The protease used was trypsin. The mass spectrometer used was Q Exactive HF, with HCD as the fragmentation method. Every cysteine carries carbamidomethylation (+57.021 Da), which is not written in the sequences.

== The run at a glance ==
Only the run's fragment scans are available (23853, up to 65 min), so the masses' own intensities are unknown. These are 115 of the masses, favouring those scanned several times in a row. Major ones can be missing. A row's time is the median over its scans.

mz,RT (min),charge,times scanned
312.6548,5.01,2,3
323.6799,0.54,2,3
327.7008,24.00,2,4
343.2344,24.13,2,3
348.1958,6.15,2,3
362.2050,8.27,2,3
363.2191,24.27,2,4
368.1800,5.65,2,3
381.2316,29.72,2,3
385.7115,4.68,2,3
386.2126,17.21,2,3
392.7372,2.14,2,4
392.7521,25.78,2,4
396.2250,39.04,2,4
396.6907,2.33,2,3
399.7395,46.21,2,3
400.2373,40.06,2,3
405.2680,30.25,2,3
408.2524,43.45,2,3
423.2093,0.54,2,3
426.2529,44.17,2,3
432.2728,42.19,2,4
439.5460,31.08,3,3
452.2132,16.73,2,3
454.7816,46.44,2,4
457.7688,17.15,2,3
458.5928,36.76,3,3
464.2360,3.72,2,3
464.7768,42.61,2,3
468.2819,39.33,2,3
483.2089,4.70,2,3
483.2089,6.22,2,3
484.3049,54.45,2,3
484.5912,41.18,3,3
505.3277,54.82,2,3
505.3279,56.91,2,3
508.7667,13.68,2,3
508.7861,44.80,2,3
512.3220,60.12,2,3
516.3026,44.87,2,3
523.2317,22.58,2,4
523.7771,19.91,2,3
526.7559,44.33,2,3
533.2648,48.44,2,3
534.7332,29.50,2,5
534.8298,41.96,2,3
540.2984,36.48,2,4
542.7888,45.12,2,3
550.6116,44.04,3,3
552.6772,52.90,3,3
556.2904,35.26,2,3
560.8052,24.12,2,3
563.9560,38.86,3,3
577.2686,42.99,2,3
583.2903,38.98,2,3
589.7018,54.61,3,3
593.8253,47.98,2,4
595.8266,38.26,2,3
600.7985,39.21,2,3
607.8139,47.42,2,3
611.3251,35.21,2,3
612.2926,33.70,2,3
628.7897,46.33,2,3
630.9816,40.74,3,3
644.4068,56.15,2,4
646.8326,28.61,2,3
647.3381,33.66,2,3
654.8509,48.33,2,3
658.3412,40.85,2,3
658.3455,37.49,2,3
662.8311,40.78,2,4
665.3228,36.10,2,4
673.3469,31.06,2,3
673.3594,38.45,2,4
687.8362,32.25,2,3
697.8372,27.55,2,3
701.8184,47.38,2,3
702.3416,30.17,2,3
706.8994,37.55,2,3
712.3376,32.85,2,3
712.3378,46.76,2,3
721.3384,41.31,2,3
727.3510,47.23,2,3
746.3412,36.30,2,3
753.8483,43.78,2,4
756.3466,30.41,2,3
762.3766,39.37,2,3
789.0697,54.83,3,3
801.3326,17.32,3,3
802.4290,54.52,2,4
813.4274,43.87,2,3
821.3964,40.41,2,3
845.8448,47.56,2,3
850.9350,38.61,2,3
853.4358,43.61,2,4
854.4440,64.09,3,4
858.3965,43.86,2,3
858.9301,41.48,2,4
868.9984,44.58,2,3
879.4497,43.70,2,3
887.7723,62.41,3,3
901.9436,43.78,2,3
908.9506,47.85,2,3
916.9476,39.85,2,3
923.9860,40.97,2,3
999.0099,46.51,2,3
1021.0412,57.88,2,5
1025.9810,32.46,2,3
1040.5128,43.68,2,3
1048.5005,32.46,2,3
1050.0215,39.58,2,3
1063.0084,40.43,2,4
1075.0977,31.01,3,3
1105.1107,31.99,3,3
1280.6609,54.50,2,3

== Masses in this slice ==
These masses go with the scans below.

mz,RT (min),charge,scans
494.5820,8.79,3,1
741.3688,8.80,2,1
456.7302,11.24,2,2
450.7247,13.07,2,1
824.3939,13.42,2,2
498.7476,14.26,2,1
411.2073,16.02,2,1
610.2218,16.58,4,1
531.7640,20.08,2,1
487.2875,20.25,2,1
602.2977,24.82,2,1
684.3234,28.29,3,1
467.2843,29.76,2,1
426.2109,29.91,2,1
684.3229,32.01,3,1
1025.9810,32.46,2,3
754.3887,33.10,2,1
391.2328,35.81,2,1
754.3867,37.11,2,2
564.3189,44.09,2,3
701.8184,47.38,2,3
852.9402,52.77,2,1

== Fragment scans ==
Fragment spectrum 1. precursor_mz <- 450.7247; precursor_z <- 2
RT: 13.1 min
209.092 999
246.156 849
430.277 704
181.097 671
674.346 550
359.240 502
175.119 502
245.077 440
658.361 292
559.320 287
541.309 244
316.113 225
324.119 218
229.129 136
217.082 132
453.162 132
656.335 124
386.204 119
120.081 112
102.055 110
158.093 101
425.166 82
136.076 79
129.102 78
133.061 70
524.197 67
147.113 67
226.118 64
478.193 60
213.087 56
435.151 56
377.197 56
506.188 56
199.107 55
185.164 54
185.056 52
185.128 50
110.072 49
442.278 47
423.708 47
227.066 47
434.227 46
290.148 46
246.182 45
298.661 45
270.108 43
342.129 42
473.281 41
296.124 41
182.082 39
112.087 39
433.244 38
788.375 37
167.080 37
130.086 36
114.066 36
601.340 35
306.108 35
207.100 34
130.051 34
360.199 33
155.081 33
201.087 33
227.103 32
Proposed sequence: EPDEAIAR
Assignment confidence: 99%
Peak annotations:
y1 175.119
y2 246.156
y3 359.240
y4 430.277
y5 559.320
y6 674.346
y7 2+ 386.204
b2 227.103
b3 342.129
y1-NH3 158.093
y2-NH3 229.129
y5-H2O 541.309
y6-H2O 656.335
y7-H2O 2+ 377.197
b2-H2O 209.092
b3-H2O 324.119
b4-H2O 453.162
b5-H2O 524.197
a1 102.055
a2 199.107
internal-AI 185.128
internal-EA 201.087
internal-PD 213.087
internal-DE-CO 217.082
internal-DE-H2O 227.066
internal-DE 245.077
internal-DEA 316.113
imm. R-NH3 112.087

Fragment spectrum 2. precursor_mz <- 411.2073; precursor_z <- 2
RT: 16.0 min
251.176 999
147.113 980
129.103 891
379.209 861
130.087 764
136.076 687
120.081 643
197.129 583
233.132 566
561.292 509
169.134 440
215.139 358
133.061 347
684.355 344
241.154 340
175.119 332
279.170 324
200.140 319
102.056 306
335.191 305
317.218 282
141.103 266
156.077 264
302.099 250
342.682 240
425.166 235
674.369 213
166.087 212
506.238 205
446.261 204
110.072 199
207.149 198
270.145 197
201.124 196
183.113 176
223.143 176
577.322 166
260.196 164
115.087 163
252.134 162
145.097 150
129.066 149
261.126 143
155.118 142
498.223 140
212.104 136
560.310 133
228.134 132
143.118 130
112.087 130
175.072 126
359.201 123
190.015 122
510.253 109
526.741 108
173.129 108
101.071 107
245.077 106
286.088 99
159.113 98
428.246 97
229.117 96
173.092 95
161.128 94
Proposed sequence: M(+15.99)LDEGLK
Assignment confidence: 99%
Peak annotations:
y1 147.113
y2 260.196
y3 317.218
y4 446.261
y5 561.292
y6 674.369
b2 261.126
y1-H2O 129.103
y1-NH3 130.087
y4-H2O 428.246
b2-CH4SO 197.129
a2 233.132
precursor-CH4SO 2+ 379.209
internal-DEG 302.099
imm. E 102.056

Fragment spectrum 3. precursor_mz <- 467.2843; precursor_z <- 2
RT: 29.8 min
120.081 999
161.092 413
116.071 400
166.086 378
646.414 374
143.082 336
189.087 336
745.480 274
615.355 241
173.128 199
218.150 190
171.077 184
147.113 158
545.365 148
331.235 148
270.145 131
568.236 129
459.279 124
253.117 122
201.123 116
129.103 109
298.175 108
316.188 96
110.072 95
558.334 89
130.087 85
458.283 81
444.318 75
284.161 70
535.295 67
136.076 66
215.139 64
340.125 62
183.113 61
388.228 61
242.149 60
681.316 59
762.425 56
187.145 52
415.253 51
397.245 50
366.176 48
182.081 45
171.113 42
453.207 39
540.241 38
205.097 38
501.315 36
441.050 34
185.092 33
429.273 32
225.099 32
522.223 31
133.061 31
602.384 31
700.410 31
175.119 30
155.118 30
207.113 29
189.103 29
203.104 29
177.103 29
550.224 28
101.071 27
Proposed sequence: STVTTLLAK
Assignment confidence: 99%
Peak annotations:
y1 147.113
y2 218.150
y3 331.235
y4 444.318
y5 545.365
y6 646.414
y7 745.480
b2 189.087
y1-H2O 129.103
y1-NH3 130.087
y2-NH3 201.123
y8-NH3 2+ 415.253
b2-H2O 171.077
b3-H2O 270.145
a2 161.092
precursor-H2O 2+ 458.283
internal-TTL-H2O 298.175
internal-TTL 316.188
internal-TTLL 429.273

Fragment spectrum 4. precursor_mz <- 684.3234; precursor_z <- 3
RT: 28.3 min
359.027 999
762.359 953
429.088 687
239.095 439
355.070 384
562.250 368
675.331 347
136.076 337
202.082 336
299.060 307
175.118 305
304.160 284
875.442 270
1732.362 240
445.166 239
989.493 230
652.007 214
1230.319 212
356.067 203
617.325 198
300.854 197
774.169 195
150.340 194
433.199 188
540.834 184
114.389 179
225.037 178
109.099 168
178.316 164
Proposed sequence: SNENVAGTTSTNLSLEEER
Assignment confidence: 99%
Peak annotations:
y1 175.118
y2 304.160
y3 433.199
y4 562.250
y5 675.331
y6 762.359
y7 875.442
y8 989.493
b2 202.082
b4 445.166

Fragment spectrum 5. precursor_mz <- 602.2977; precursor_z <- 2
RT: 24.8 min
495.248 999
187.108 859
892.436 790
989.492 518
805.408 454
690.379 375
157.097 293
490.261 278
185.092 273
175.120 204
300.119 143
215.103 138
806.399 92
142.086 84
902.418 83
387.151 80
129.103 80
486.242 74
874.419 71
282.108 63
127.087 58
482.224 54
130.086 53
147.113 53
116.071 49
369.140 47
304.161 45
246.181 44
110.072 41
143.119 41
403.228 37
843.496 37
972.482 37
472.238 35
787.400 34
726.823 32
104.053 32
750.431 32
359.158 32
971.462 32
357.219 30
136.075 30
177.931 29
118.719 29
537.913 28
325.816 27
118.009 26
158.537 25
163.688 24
Proposed sequence: DVPSDSLSVER
Assignment confidence: 99%
Peak annotations:
y1 175.120
y2 304.161
y3 403.228
y4 490.261
y6 690.379
y7 805.408
y8 892.436
y9 989.492
y9 2+ 495.248
b2 215.103
y7-H2O 787.400
y8-H2O 874.419
y9-H2O 2+ 486.242
a2 187.108
internal-PS-CO 157.097
internal-PS 185.092
internal-PSD-H2O 282.108
internal-PSD 300.119
internal-PSDS 387.151

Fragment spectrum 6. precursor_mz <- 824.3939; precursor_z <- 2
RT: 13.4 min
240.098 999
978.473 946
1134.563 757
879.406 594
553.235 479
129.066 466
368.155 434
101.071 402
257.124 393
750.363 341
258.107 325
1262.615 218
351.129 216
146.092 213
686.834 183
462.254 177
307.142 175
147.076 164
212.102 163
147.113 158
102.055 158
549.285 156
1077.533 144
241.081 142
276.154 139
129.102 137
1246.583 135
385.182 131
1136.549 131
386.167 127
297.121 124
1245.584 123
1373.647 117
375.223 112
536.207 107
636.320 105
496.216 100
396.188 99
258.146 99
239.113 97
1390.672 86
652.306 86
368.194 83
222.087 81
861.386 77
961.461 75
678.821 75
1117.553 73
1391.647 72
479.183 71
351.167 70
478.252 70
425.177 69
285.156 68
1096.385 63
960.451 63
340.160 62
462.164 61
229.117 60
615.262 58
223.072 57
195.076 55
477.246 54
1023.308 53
Proposed sequence: EQQQGVVENSSSVEK
Assignment confidence: 99%
Peak annotations:
y1 147.113
y2 276.154
y3 375.223
y4 462.254
y5 549.285
y6 636.320
y7 750.363
y8 879.406
y9 978.473
y10 1077.533
y11 1134.563
y12 1262.615
y13 1390.672
b2 258.107
b3 386.167
y1-H2O 129.102
y2-H2O 258.146
y8-H2O 861.386
y9-H2O 960.451
y9-NH3 961.461
y11-NH3 1117.553
y12-NH3 1245.584
y13-NH3 1373.647
y13-H2O 2+ 686.834
b2-H2O 240.098
b2-NH3 241.081
b3-H2O 368.155
b4-H2O 496.216
b5-H2O 553.235
b6-H2O 652.306
a1 102.055
internal-VE 229.117
internal-QQ 257.124
internal-QGV 285.156
internal-QQQ 385.182
imm. Q 101.071
y12-NH3 13C 1246.583

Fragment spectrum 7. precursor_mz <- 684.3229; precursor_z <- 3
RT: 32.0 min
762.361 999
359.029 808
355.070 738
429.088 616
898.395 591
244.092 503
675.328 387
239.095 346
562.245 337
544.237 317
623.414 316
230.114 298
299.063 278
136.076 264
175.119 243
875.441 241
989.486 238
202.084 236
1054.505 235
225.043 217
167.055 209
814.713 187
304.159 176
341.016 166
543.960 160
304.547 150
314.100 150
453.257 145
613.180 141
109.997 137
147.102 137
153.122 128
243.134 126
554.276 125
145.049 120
The same precursor as scan 4, but 4 min later. Shared peaks include scan 4's b2, y1, y2, y4, y5, y6, y7 and y8.
Proposed sequence: SNENVAGTTSTNLSLEEER
Assignment confidence: 99%
Peak annotations:
y1 175.119
y2 304.159
y4 562.245
y5 675.328
y6 762.361
y7 875.441
y8 989.486
b2 202.084
b5 544.237
b3-NH3 314.100
internal-AGT 230.114

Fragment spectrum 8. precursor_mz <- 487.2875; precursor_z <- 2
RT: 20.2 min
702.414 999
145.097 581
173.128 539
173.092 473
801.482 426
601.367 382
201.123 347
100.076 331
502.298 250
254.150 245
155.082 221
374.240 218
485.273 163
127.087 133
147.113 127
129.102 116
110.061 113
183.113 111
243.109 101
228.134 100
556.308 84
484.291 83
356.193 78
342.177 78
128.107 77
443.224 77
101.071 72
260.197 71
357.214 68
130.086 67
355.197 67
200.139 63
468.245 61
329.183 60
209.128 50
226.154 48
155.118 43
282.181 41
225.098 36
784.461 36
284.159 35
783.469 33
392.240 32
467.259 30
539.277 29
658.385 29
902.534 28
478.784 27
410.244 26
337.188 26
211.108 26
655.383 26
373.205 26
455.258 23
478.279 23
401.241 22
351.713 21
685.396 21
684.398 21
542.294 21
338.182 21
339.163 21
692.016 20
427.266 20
Proposed sequence: ATVTVQNLK
Assignment confidence: 99%
Peak annotations:
y1 147.113
y2 260.197
y3 374.240
y4 502.298
y5 601.367
y6 702.414
y6 2+ 351.713
y7 801.482
y7 2+ 401.241
y8 902.534
b2 173.092
b4 373.205
y1-H2O 129.102
y1-NH3 130.086
y3-NH3 357.214
y4-H2O 484.291
y4-NH3 485.273
y6-H2O 684.398
y7-H2O 783.469
y7-NH3 784.461
y7-H2O 2+ 392.240
b2-H2O 155.082
b3-H2O 254.150
b4-H2O 355.197
a2 145.097
precursor-H2O 2+ 478.279
internal-TV-CO 173.128
internal-TV-H2O 183.113
internal-VQ-CO 200.139
internal-TV 201.123
internal-VQ 228.134
internal-QN 243.109
internal-TVQ 329.183
internal-VQN 342.177
internal-QNL 356.193
internal-TVQN 443.224
internal-VQNL 455.258
imm. Q 101.071
precursor-H2O 2+ 13C 478.784

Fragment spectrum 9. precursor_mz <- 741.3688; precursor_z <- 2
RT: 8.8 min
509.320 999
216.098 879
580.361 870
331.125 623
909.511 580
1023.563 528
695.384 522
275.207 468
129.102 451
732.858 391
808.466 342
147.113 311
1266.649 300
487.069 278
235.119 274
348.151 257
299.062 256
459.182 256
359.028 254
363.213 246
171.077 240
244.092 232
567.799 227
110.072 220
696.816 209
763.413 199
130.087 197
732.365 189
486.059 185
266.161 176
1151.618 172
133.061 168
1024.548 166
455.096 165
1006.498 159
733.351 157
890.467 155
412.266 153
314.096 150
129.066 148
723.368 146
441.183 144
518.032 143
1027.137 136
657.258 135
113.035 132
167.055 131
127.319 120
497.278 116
Proposed sequence: TNDQNTLDAPHKK
Assignment confidence: 99%
Peak annotations:
y1 147.113
y2 275.207
y3 412.266
y4 509.320
y5 580.361
y6 695.384
y7 808.466
y8 909.511
y9 1023.563
y10 1151.618
y11 1266.649
b2 216.098
b3 331.125
b4 459.182
y1-H2O 129.102
y1-NH3 130.087
y10-NH3 2+ 567.799
b3-NH3 314.096
precursor-H2O 2+ 732.365
precursor-NH3 2+ 732.858
internal-PH 235.119
internal-DQ 244.092
internal-HK 266.161
internal-PHK 363.213
imm. H 110.072

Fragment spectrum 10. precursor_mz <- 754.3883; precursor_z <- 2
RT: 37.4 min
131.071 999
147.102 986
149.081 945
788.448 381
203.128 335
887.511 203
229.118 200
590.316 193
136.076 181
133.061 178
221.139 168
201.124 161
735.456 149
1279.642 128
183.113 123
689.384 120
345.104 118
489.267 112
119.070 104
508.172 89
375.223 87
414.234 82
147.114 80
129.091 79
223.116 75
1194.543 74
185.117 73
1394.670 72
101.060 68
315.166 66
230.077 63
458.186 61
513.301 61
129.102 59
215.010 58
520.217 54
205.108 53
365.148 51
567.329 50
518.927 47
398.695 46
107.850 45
Proposed sequence: IDGGDYVVVTNVEK
Assignment confidence: 99%
Peak annotations:
y1 147.114
y3 375.223
y4 489.267
y5 590.316
y6 689.384
y7 788.448
y8 887.511
y12 1279.642
y13 1394.670
b2 229.118
b5 458.186
y1-H2O 129.102
a2 201.124
internal-DGG 230.077
internal-VTN 315.166
internal-DGGD 345.104
internal-VVTN 414.234
imm. Y 136.076

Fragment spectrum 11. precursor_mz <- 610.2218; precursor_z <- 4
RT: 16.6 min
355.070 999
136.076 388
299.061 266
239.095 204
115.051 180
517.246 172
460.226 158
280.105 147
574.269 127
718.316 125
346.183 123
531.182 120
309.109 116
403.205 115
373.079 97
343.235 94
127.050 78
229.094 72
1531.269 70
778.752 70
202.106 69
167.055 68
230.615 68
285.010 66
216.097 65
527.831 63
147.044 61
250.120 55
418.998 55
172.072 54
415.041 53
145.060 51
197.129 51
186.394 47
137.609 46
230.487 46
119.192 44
Proposed sequence: no peptide assigned

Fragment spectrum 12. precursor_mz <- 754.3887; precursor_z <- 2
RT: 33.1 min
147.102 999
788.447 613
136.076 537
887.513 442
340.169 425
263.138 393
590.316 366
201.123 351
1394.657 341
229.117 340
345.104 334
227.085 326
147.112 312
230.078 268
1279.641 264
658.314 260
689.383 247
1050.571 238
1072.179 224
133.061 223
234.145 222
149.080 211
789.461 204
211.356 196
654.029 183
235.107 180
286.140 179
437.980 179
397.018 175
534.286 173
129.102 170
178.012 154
The same precursor as scan 10, but 4 min earlier. The peaks in common include that scan's b2, y1, y5, y6, y7, y8, y12 and y13.
Proposed sequence: IDGGDYVVVTNVEK
Assignment confidence: 99%
Peak annotations:
y1 147.112
y5 590.316
y6 689.383
y7 788.447
y8 887.513
y9 1050.571
y12 1279.641
y13 1394.657
b2 229.117
b3 286.140
y1-H2O 129.102
a2 201.123
internal-DGG 230.078
internal-YV 263.138
internal-DGGD 345.104
imm. Y 136.076

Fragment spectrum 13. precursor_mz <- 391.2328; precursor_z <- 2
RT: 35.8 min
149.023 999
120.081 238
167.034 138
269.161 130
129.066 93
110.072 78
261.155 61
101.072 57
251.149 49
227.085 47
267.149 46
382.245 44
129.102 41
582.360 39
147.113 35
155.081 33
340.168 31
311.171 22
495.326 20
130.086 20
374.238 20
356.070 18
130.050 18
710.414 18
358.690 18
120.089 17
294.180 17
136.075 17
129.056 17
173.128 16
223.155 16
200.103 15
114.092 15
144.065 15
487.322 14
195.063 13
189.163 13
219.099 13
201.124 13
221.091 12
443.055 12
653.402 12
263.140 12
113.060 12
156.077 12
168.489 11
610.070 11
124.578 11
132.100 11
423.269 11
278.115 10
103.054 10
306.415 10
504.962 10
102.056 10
Proposed sequence: AGASIIHL
Assignment confidence: 99%
Peak annotations:
y1 132.100
y2 269.161
y3 382.245
y4 495.326
y5 582.360
y6 653.402
y7 710.414
b2 129.066
b3 200.103
y1-H2O 114.092
y2-H2O 251.149
a2 101.072
imm. H 110.072

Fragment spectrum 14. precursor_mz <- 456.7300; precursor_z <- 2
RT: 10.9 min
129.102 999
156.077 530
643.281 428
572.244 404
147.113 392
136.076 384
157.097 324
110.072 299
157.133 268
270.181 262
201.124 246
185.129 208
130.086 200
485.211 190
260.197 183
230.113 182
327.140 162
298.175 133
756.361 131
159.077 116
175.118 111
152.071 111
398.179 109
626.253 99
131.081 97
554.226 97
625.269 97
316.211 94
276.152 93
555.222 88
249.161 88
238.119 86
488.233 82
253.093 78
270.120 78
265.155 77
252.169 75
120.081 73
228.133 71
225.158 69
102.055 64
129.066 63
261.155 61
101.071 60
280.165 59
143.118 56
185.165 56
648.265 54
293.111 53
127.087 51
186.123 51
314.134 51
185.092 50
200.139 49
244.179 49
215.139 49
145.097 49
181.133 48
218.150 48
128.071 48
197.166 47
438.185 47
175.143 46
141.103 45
Proposed sequence: GVIASSAGNH
Assignment confidence: 99%
Peak annotations:
y1 156.077
y2 270.120
y3 327.140
y4 398.179
y5 485.211
y6 572.244
y7 643.281
y8 756.361
b2 157.097
b3 270.181
y2-NH3 253.093
y6-H2O 554.226
y7-H2O 625.269
y7-NH3 626.253
b3-H2O 252.169
a2 129.102
internal-AG-CO 101.071
internal-AG 129.066
internal-AS-CO 131.081
internal-IA-CO 157.133
internal-AS 159.077
internal-IA 185.129
imm. H 110.072

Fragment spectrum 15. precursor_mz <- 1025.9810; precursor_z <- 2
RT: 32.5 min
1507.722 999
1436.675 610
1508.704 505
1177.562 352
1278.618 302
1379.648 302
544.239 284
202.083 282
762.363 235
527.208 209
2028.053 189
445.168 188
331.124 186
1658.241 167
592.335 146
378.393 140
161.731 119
Same neutral mass as scan 7, at another charge and at about the same time. The peaks in common include scan 7's b2, b5 and y6.
Proposed sequence: SNENVAGTTSTNLSLEEER
Assignment confidence: 99%
Peak annotations:
y6 762.363
y10 1177.562
y11 1278.618
y12 1379.648
y13 1436.675
y14 1507.722
b2 202.083
b3 331.124
b4 445.168
b5 544.239
b5-NH3 527.208

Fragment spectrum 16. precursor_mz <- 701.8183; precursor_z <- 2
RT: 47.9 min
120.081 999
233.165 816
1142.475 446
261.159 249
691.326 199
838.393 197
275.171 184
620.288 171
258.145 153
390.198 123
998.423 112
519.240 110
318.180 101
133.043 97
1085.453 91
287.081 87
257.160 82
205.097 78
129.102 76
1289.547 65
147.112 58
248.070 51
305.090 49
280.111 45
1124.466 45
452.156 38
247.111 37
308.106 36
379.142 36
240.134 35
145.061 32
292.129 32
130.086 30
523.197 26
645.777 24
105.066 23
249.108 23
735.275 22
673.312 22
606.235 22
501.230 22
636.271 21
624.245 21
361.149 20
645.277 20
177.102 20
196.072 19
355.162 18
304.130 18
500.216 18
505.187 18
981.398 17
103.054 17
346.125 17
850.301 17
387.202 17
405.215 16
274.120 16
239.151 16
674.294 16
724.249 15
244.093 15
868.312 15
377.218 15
Proposed sequence: LFGSCFATEDQK
Assignment confidence: 99%
Peak annotations:
y1 147.112
y2 275.171
y3 390.198
y4 519.240
y5 620.288
y6 691.326
y7 838.393
y8 998.423
y9 1085.453
y10 1142.475
y11 1289.547
y11 2+ 645.277
b2 261.159
b3 318.180
b4 405.215
y1-H2O 129.102
y1-NH3 130.086
y2-H2O 257.160
y2-NH3 258.145
y4-H2O 501.230
y6-H2O 673.312
y6-NH3 674.294
y8-NH3 981.398
y10-H2O 1124.466
y11-H2O 2+ 636.271
b4-H2O 387.202
a2 233.165
a4 377.218
internal-GS 145.061
internal-FG-CO 177.102
internal-FG 205.097
internal-DQ 244.093
internal-SC 248.070
internal-FGS-H2O 274.120
internal-CF-CO 280.111
internal-GSC-H2O 287.081
internal-FGS 292.129
internal-GSC 305.090
internal-CF 308.106
internal-TED 346.125
internal-CFA 379.142
internal-FGSC 452.156
imm. F 120.081
imm. C(cam) 133.043
y11 2+ 13C 645.777

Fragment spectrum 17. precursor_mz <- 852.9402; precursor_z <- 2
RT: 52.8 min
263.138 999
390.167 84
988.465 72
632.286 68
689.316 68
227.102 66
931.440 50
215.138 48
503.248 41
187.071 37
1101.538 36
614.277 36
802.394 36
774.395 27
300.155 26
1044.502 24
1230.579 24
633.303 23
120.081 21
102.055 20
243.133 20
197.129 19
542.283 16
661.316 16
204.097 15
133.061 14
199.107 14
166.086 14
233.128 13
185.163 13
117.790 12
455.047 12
Proposed sequence: EIPEYLEGIGELVPF
Assignment confidence: 98%
Peak annotations:
y1 166.086
y2 263.138
b2 243.133
b5 632.286
b8 931.440
b9 1044.502
b10 1101.538
b11 1230.579
b5-H2O 614.277
a1 102.055
a2 215.138
internal-EG 187.071
internal-VP 197.129
internal-PE-CO 199.107
internal-PE 227.102
internal-LEG 300.155
internal-PEY 390.167
internal-IPEY 503.248
imm. F 120.081

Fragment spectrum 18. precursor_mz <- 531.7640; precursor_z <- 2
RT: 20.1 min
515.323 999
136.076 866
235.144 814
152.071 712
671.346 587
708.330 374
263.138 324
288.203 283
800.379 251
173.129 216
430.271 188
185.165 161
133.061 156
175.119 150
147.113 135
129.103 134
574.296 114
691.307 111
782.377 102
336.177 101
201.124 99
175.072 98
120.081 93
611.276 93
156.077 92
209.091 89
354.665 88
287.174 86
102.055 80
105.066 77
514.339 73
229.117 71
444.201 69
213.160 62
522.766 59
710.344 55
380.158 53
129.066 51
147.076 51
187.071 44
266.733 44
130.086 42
Proposed sequence: YVEPGNDLR
Assignment confidence: 99%
Peak annotations:
y1 175.119
y2 288.203
y5 574.296
y6 671.346
y6 2+ 336.177
b2 263.138
y7-H2O 782.377
a2 235.144
internal-VE-CO 201.124
internal-VE 229.117
imm. E 102.055
imm. Y 136.076

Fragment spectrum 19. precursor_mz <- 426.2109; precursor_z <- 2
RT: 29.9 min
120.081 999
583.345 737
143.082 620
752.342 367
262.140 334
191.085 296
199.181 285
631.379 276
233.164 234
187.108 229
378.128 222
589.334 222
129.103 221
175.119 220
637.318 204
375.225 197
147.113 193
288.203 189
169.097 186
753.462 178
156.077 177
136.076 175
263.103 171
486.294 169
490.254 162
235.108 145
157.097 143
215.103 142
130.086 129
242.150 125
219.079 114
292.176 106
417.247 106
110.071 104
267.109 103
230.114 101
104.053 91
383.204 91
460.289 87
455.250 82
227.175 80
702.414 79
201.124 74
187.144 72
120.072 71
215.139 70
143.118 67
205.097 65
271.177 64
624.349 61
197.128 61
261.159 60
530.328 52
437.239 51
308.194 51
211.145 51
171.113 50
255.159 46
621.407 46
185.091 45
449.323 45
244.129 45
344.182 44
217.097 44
Proposed sequence: VDFDLDK
Assignment confidence: 99%
Peak annotations:
y1 147.113
y2 262.140
y3 375.225
y4 490.254
y5 637.318
y6 752.342
b2 215.103
y1-H2O 129.103
y1-NH3 130.086
y2-H2O 244.129
a2 187.108
internal-DFD 378.128
imm. F 120.081

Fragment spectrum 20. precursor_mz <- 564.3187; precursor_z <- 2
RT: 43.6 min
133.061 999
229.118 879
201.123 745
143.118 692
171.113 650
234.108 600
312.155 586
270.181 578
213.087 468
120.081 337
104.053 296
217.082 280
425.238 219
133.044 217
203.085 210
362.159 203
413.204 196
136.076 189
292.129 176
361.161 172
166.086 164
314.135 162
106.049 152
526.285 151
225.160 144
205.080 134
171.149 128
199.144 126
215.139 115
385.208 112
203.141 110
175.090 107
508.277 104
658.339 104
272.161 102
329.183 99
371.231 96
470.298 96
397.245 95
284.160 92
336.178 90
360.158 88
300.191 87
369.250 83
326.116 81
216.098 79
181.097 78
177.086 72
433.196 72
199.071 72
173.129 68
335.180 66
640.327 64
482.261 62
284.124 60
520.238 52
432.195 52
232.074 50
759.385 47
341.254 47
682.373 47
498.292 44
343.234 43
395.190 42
Proposed sequence: GIVVTPDVLTN
Assignment confidence: 99%
Peak annotations:
y1 133.061
y2 234.108
y6 658.339
y7 759.385
b2 171.113
b3 270.181
b4 369.250
b5 470.298
b7 682.373
y2-H2O 216.098
y2-NH3 217.082
y3-H2O 329.183
y6-H2O 640.327
a2 143.118
a4 341.254
internal-VVT 300.191
internal-PDV 312.155
internal-TPD 314.135
internal-VVTP 397.245
internal-VTPD 413.204
internal-PDVL 425.238
internal-PDVLT 526.285

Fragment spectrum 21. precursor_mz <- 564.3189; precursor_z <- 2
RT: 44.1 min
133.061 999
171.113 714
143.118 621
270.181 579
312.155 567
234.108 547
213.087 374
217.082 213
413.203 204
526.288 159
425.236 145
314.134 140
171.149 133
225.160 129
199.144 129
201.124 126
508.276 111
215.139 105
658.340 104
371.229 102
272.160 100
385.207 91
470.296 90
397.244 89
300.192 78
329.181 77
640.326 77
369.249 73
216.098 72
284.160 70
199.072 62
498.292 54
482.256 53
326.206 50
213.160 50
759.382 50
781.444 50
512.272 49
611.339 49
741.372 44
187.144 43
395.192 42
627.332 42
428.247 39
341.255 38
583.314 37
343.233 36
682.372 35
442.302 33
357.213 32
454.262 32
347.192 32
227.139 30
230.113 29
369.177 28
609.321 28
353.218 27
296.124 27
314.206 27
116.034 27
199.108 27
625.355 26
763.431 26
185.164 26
Same precursor as scan 20. Recurring here: scan 20's b3, b4, b5, b7, y1, y2, y6 and y7.
Proposed sequence: GIVVTPDVLTN
Assignment confidence: 99%
Peak annotations:
y1 133.061
y2 234.108
y3 347.192
y6 658.340
y7 759.382
b2 171.113
b3 270.181
b4 369.249
b5 470.296
b7 682.372
b8 781.444
y1-NH3 116.034
y2-H2O 216.098
y2-NH3 217.082
y3-H2O 329.181
y4-H2O 428.247
y6-H2O 640.326
y7-H2O 741.372
b8-H2O 763.431
a2 143.118
a4 341.255
a5 442.302
internal-VV-CO 171.149
internal-IV-CO 185.164
internal-LT-CO 187.144
internal-TP 199.108
internal-VV 199.144
internal-VT 201.124
internal-PD 213.087
internal-IV 213.160
internal-LT 215.139
internal-TPD-H2O 296.124
internal-VVT 300.192
internal-PDV 312.155
internal-TPD 314.134
internal-VLT 314.206
internal-VVTP 397.244
internal-VTPD 413.203
internal-PDVL 425.236
internal-PDVLT 526.288

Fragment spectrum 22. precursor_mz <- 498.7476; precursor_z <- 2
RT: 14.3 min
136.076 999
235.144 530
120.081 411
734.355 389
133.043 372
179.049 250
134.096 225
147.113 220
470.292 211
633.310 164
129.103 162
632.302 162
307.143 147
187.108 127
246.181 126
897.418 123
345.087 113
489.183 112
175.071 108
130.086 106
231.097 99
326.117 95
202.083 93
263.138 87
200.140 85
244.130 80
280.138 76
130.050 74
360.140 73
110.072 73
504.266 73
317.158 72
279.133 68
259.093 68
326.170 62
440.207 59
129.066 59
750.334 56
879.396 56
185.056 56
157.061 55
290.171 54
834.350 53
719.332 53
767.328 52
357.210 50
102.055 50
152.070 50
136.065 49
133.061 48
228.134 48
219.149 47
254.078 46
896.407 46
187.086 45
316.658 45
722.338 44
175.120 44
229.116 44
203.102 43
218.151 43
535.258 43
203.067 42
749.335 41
Proposed sequence: VYTEEEVK
Assignment confidence: 99%
Peak annotations:
y1 147.113
y2 246.181
y4 504.266
y5 633.310
y5 2+ 317.158
y6 734.355
y7 897.418
b2 263.138
y1-H2O 129.103
y1-NH3 130.086
y3-H2O 357.210
y7-H2O 2+ 440.207
a2 235.144
internal-TEE 360.140
internal-TEEE 489.183
imm. E 102.055
imm. Y 136.076

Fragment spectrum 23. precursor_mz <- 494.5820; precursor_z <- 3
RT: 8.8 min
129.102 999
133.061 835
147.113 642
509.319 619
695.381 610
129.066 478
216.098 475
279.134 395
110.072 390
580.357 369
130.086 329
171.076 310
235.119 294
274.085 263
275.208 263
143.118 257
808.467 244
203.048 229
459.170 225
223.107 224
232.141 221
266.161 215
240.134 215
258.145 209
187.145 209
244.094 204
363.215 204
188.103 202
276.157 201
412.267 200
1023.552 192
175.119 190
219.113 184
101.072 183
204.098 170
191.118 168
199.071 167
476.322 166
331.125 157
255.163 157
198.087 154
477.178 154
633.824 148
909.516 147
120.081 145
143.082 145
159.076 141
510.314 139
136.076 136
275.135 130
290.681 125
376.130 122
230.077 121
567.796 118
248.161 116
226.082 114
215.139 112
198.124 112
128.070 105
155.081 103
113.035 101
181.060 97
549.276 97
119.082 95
Same neutral mass as scan 9, at another charge and at about the same time. The peaks in common include that scan's y2, y3, y4, y5, y6, y7, y8 and y9.
Proposed sequence: TNDQNTLDAPHKK
Assignment confidence: 99%
Peak annotations:
y1 147.113
y2 275.208
y3 412.267
y4 509.319
y4 2+ 255.163
y5 580.357
y5 2+ 290.681
y6 695.381
y7 808.467
y8 909.516
y9 1023.552
y11 2+ 633.824
b2 216.098
b3 331.125
y1-H2O 129.102
y1-NH3 130.086
y3-NH3 2+ 198.124
y10-NH3 2+ 567.796
b2-H2O 198.087
b2-NH3 199.071
a2 188.103
internal-PHK 363.215
imm. Q 101.072
imm. H 110.072

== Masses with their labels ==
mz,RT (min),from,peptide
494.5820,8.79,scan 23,TNDQNTLDAPHKK
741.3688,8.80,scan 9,TNDQNTLDAPHKK
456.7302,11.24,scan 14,GVIASSAGNH
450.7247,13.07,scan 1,EPDEAIAR
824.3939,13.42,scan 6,EQQQGVVENSSSVEK
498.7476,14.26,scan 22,VYTEEEVK
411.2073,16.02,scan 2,M(+15.99)LDEGLK
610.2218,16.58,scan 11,not assigned
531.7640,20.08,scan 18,YVEPGNDLR
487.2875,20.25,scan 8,ATVTVQNLK
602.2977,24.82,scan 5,DVPSDSLSVER
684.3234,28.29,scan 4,SNENVAGTTSTNLSLEEER
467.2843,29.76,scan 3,STVTTLLAK
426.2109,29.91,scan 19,VDFDLDK
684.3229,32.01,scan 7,SNENVAGTTSTNLSLEEER
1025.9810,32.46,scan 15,SNENVAGTTSTNLSLEEER
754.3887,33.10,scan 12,IDGGDYVVVTNVEK
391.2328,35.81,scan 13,AGASIIHL
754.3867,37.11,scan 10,IDGGDYVVVTNVEK
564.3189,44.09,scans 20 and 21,GIVVTPDVLTN
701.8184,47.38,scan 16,LFGSCFATEDQK
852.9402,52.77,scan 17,EIPEYLEGIGELVPF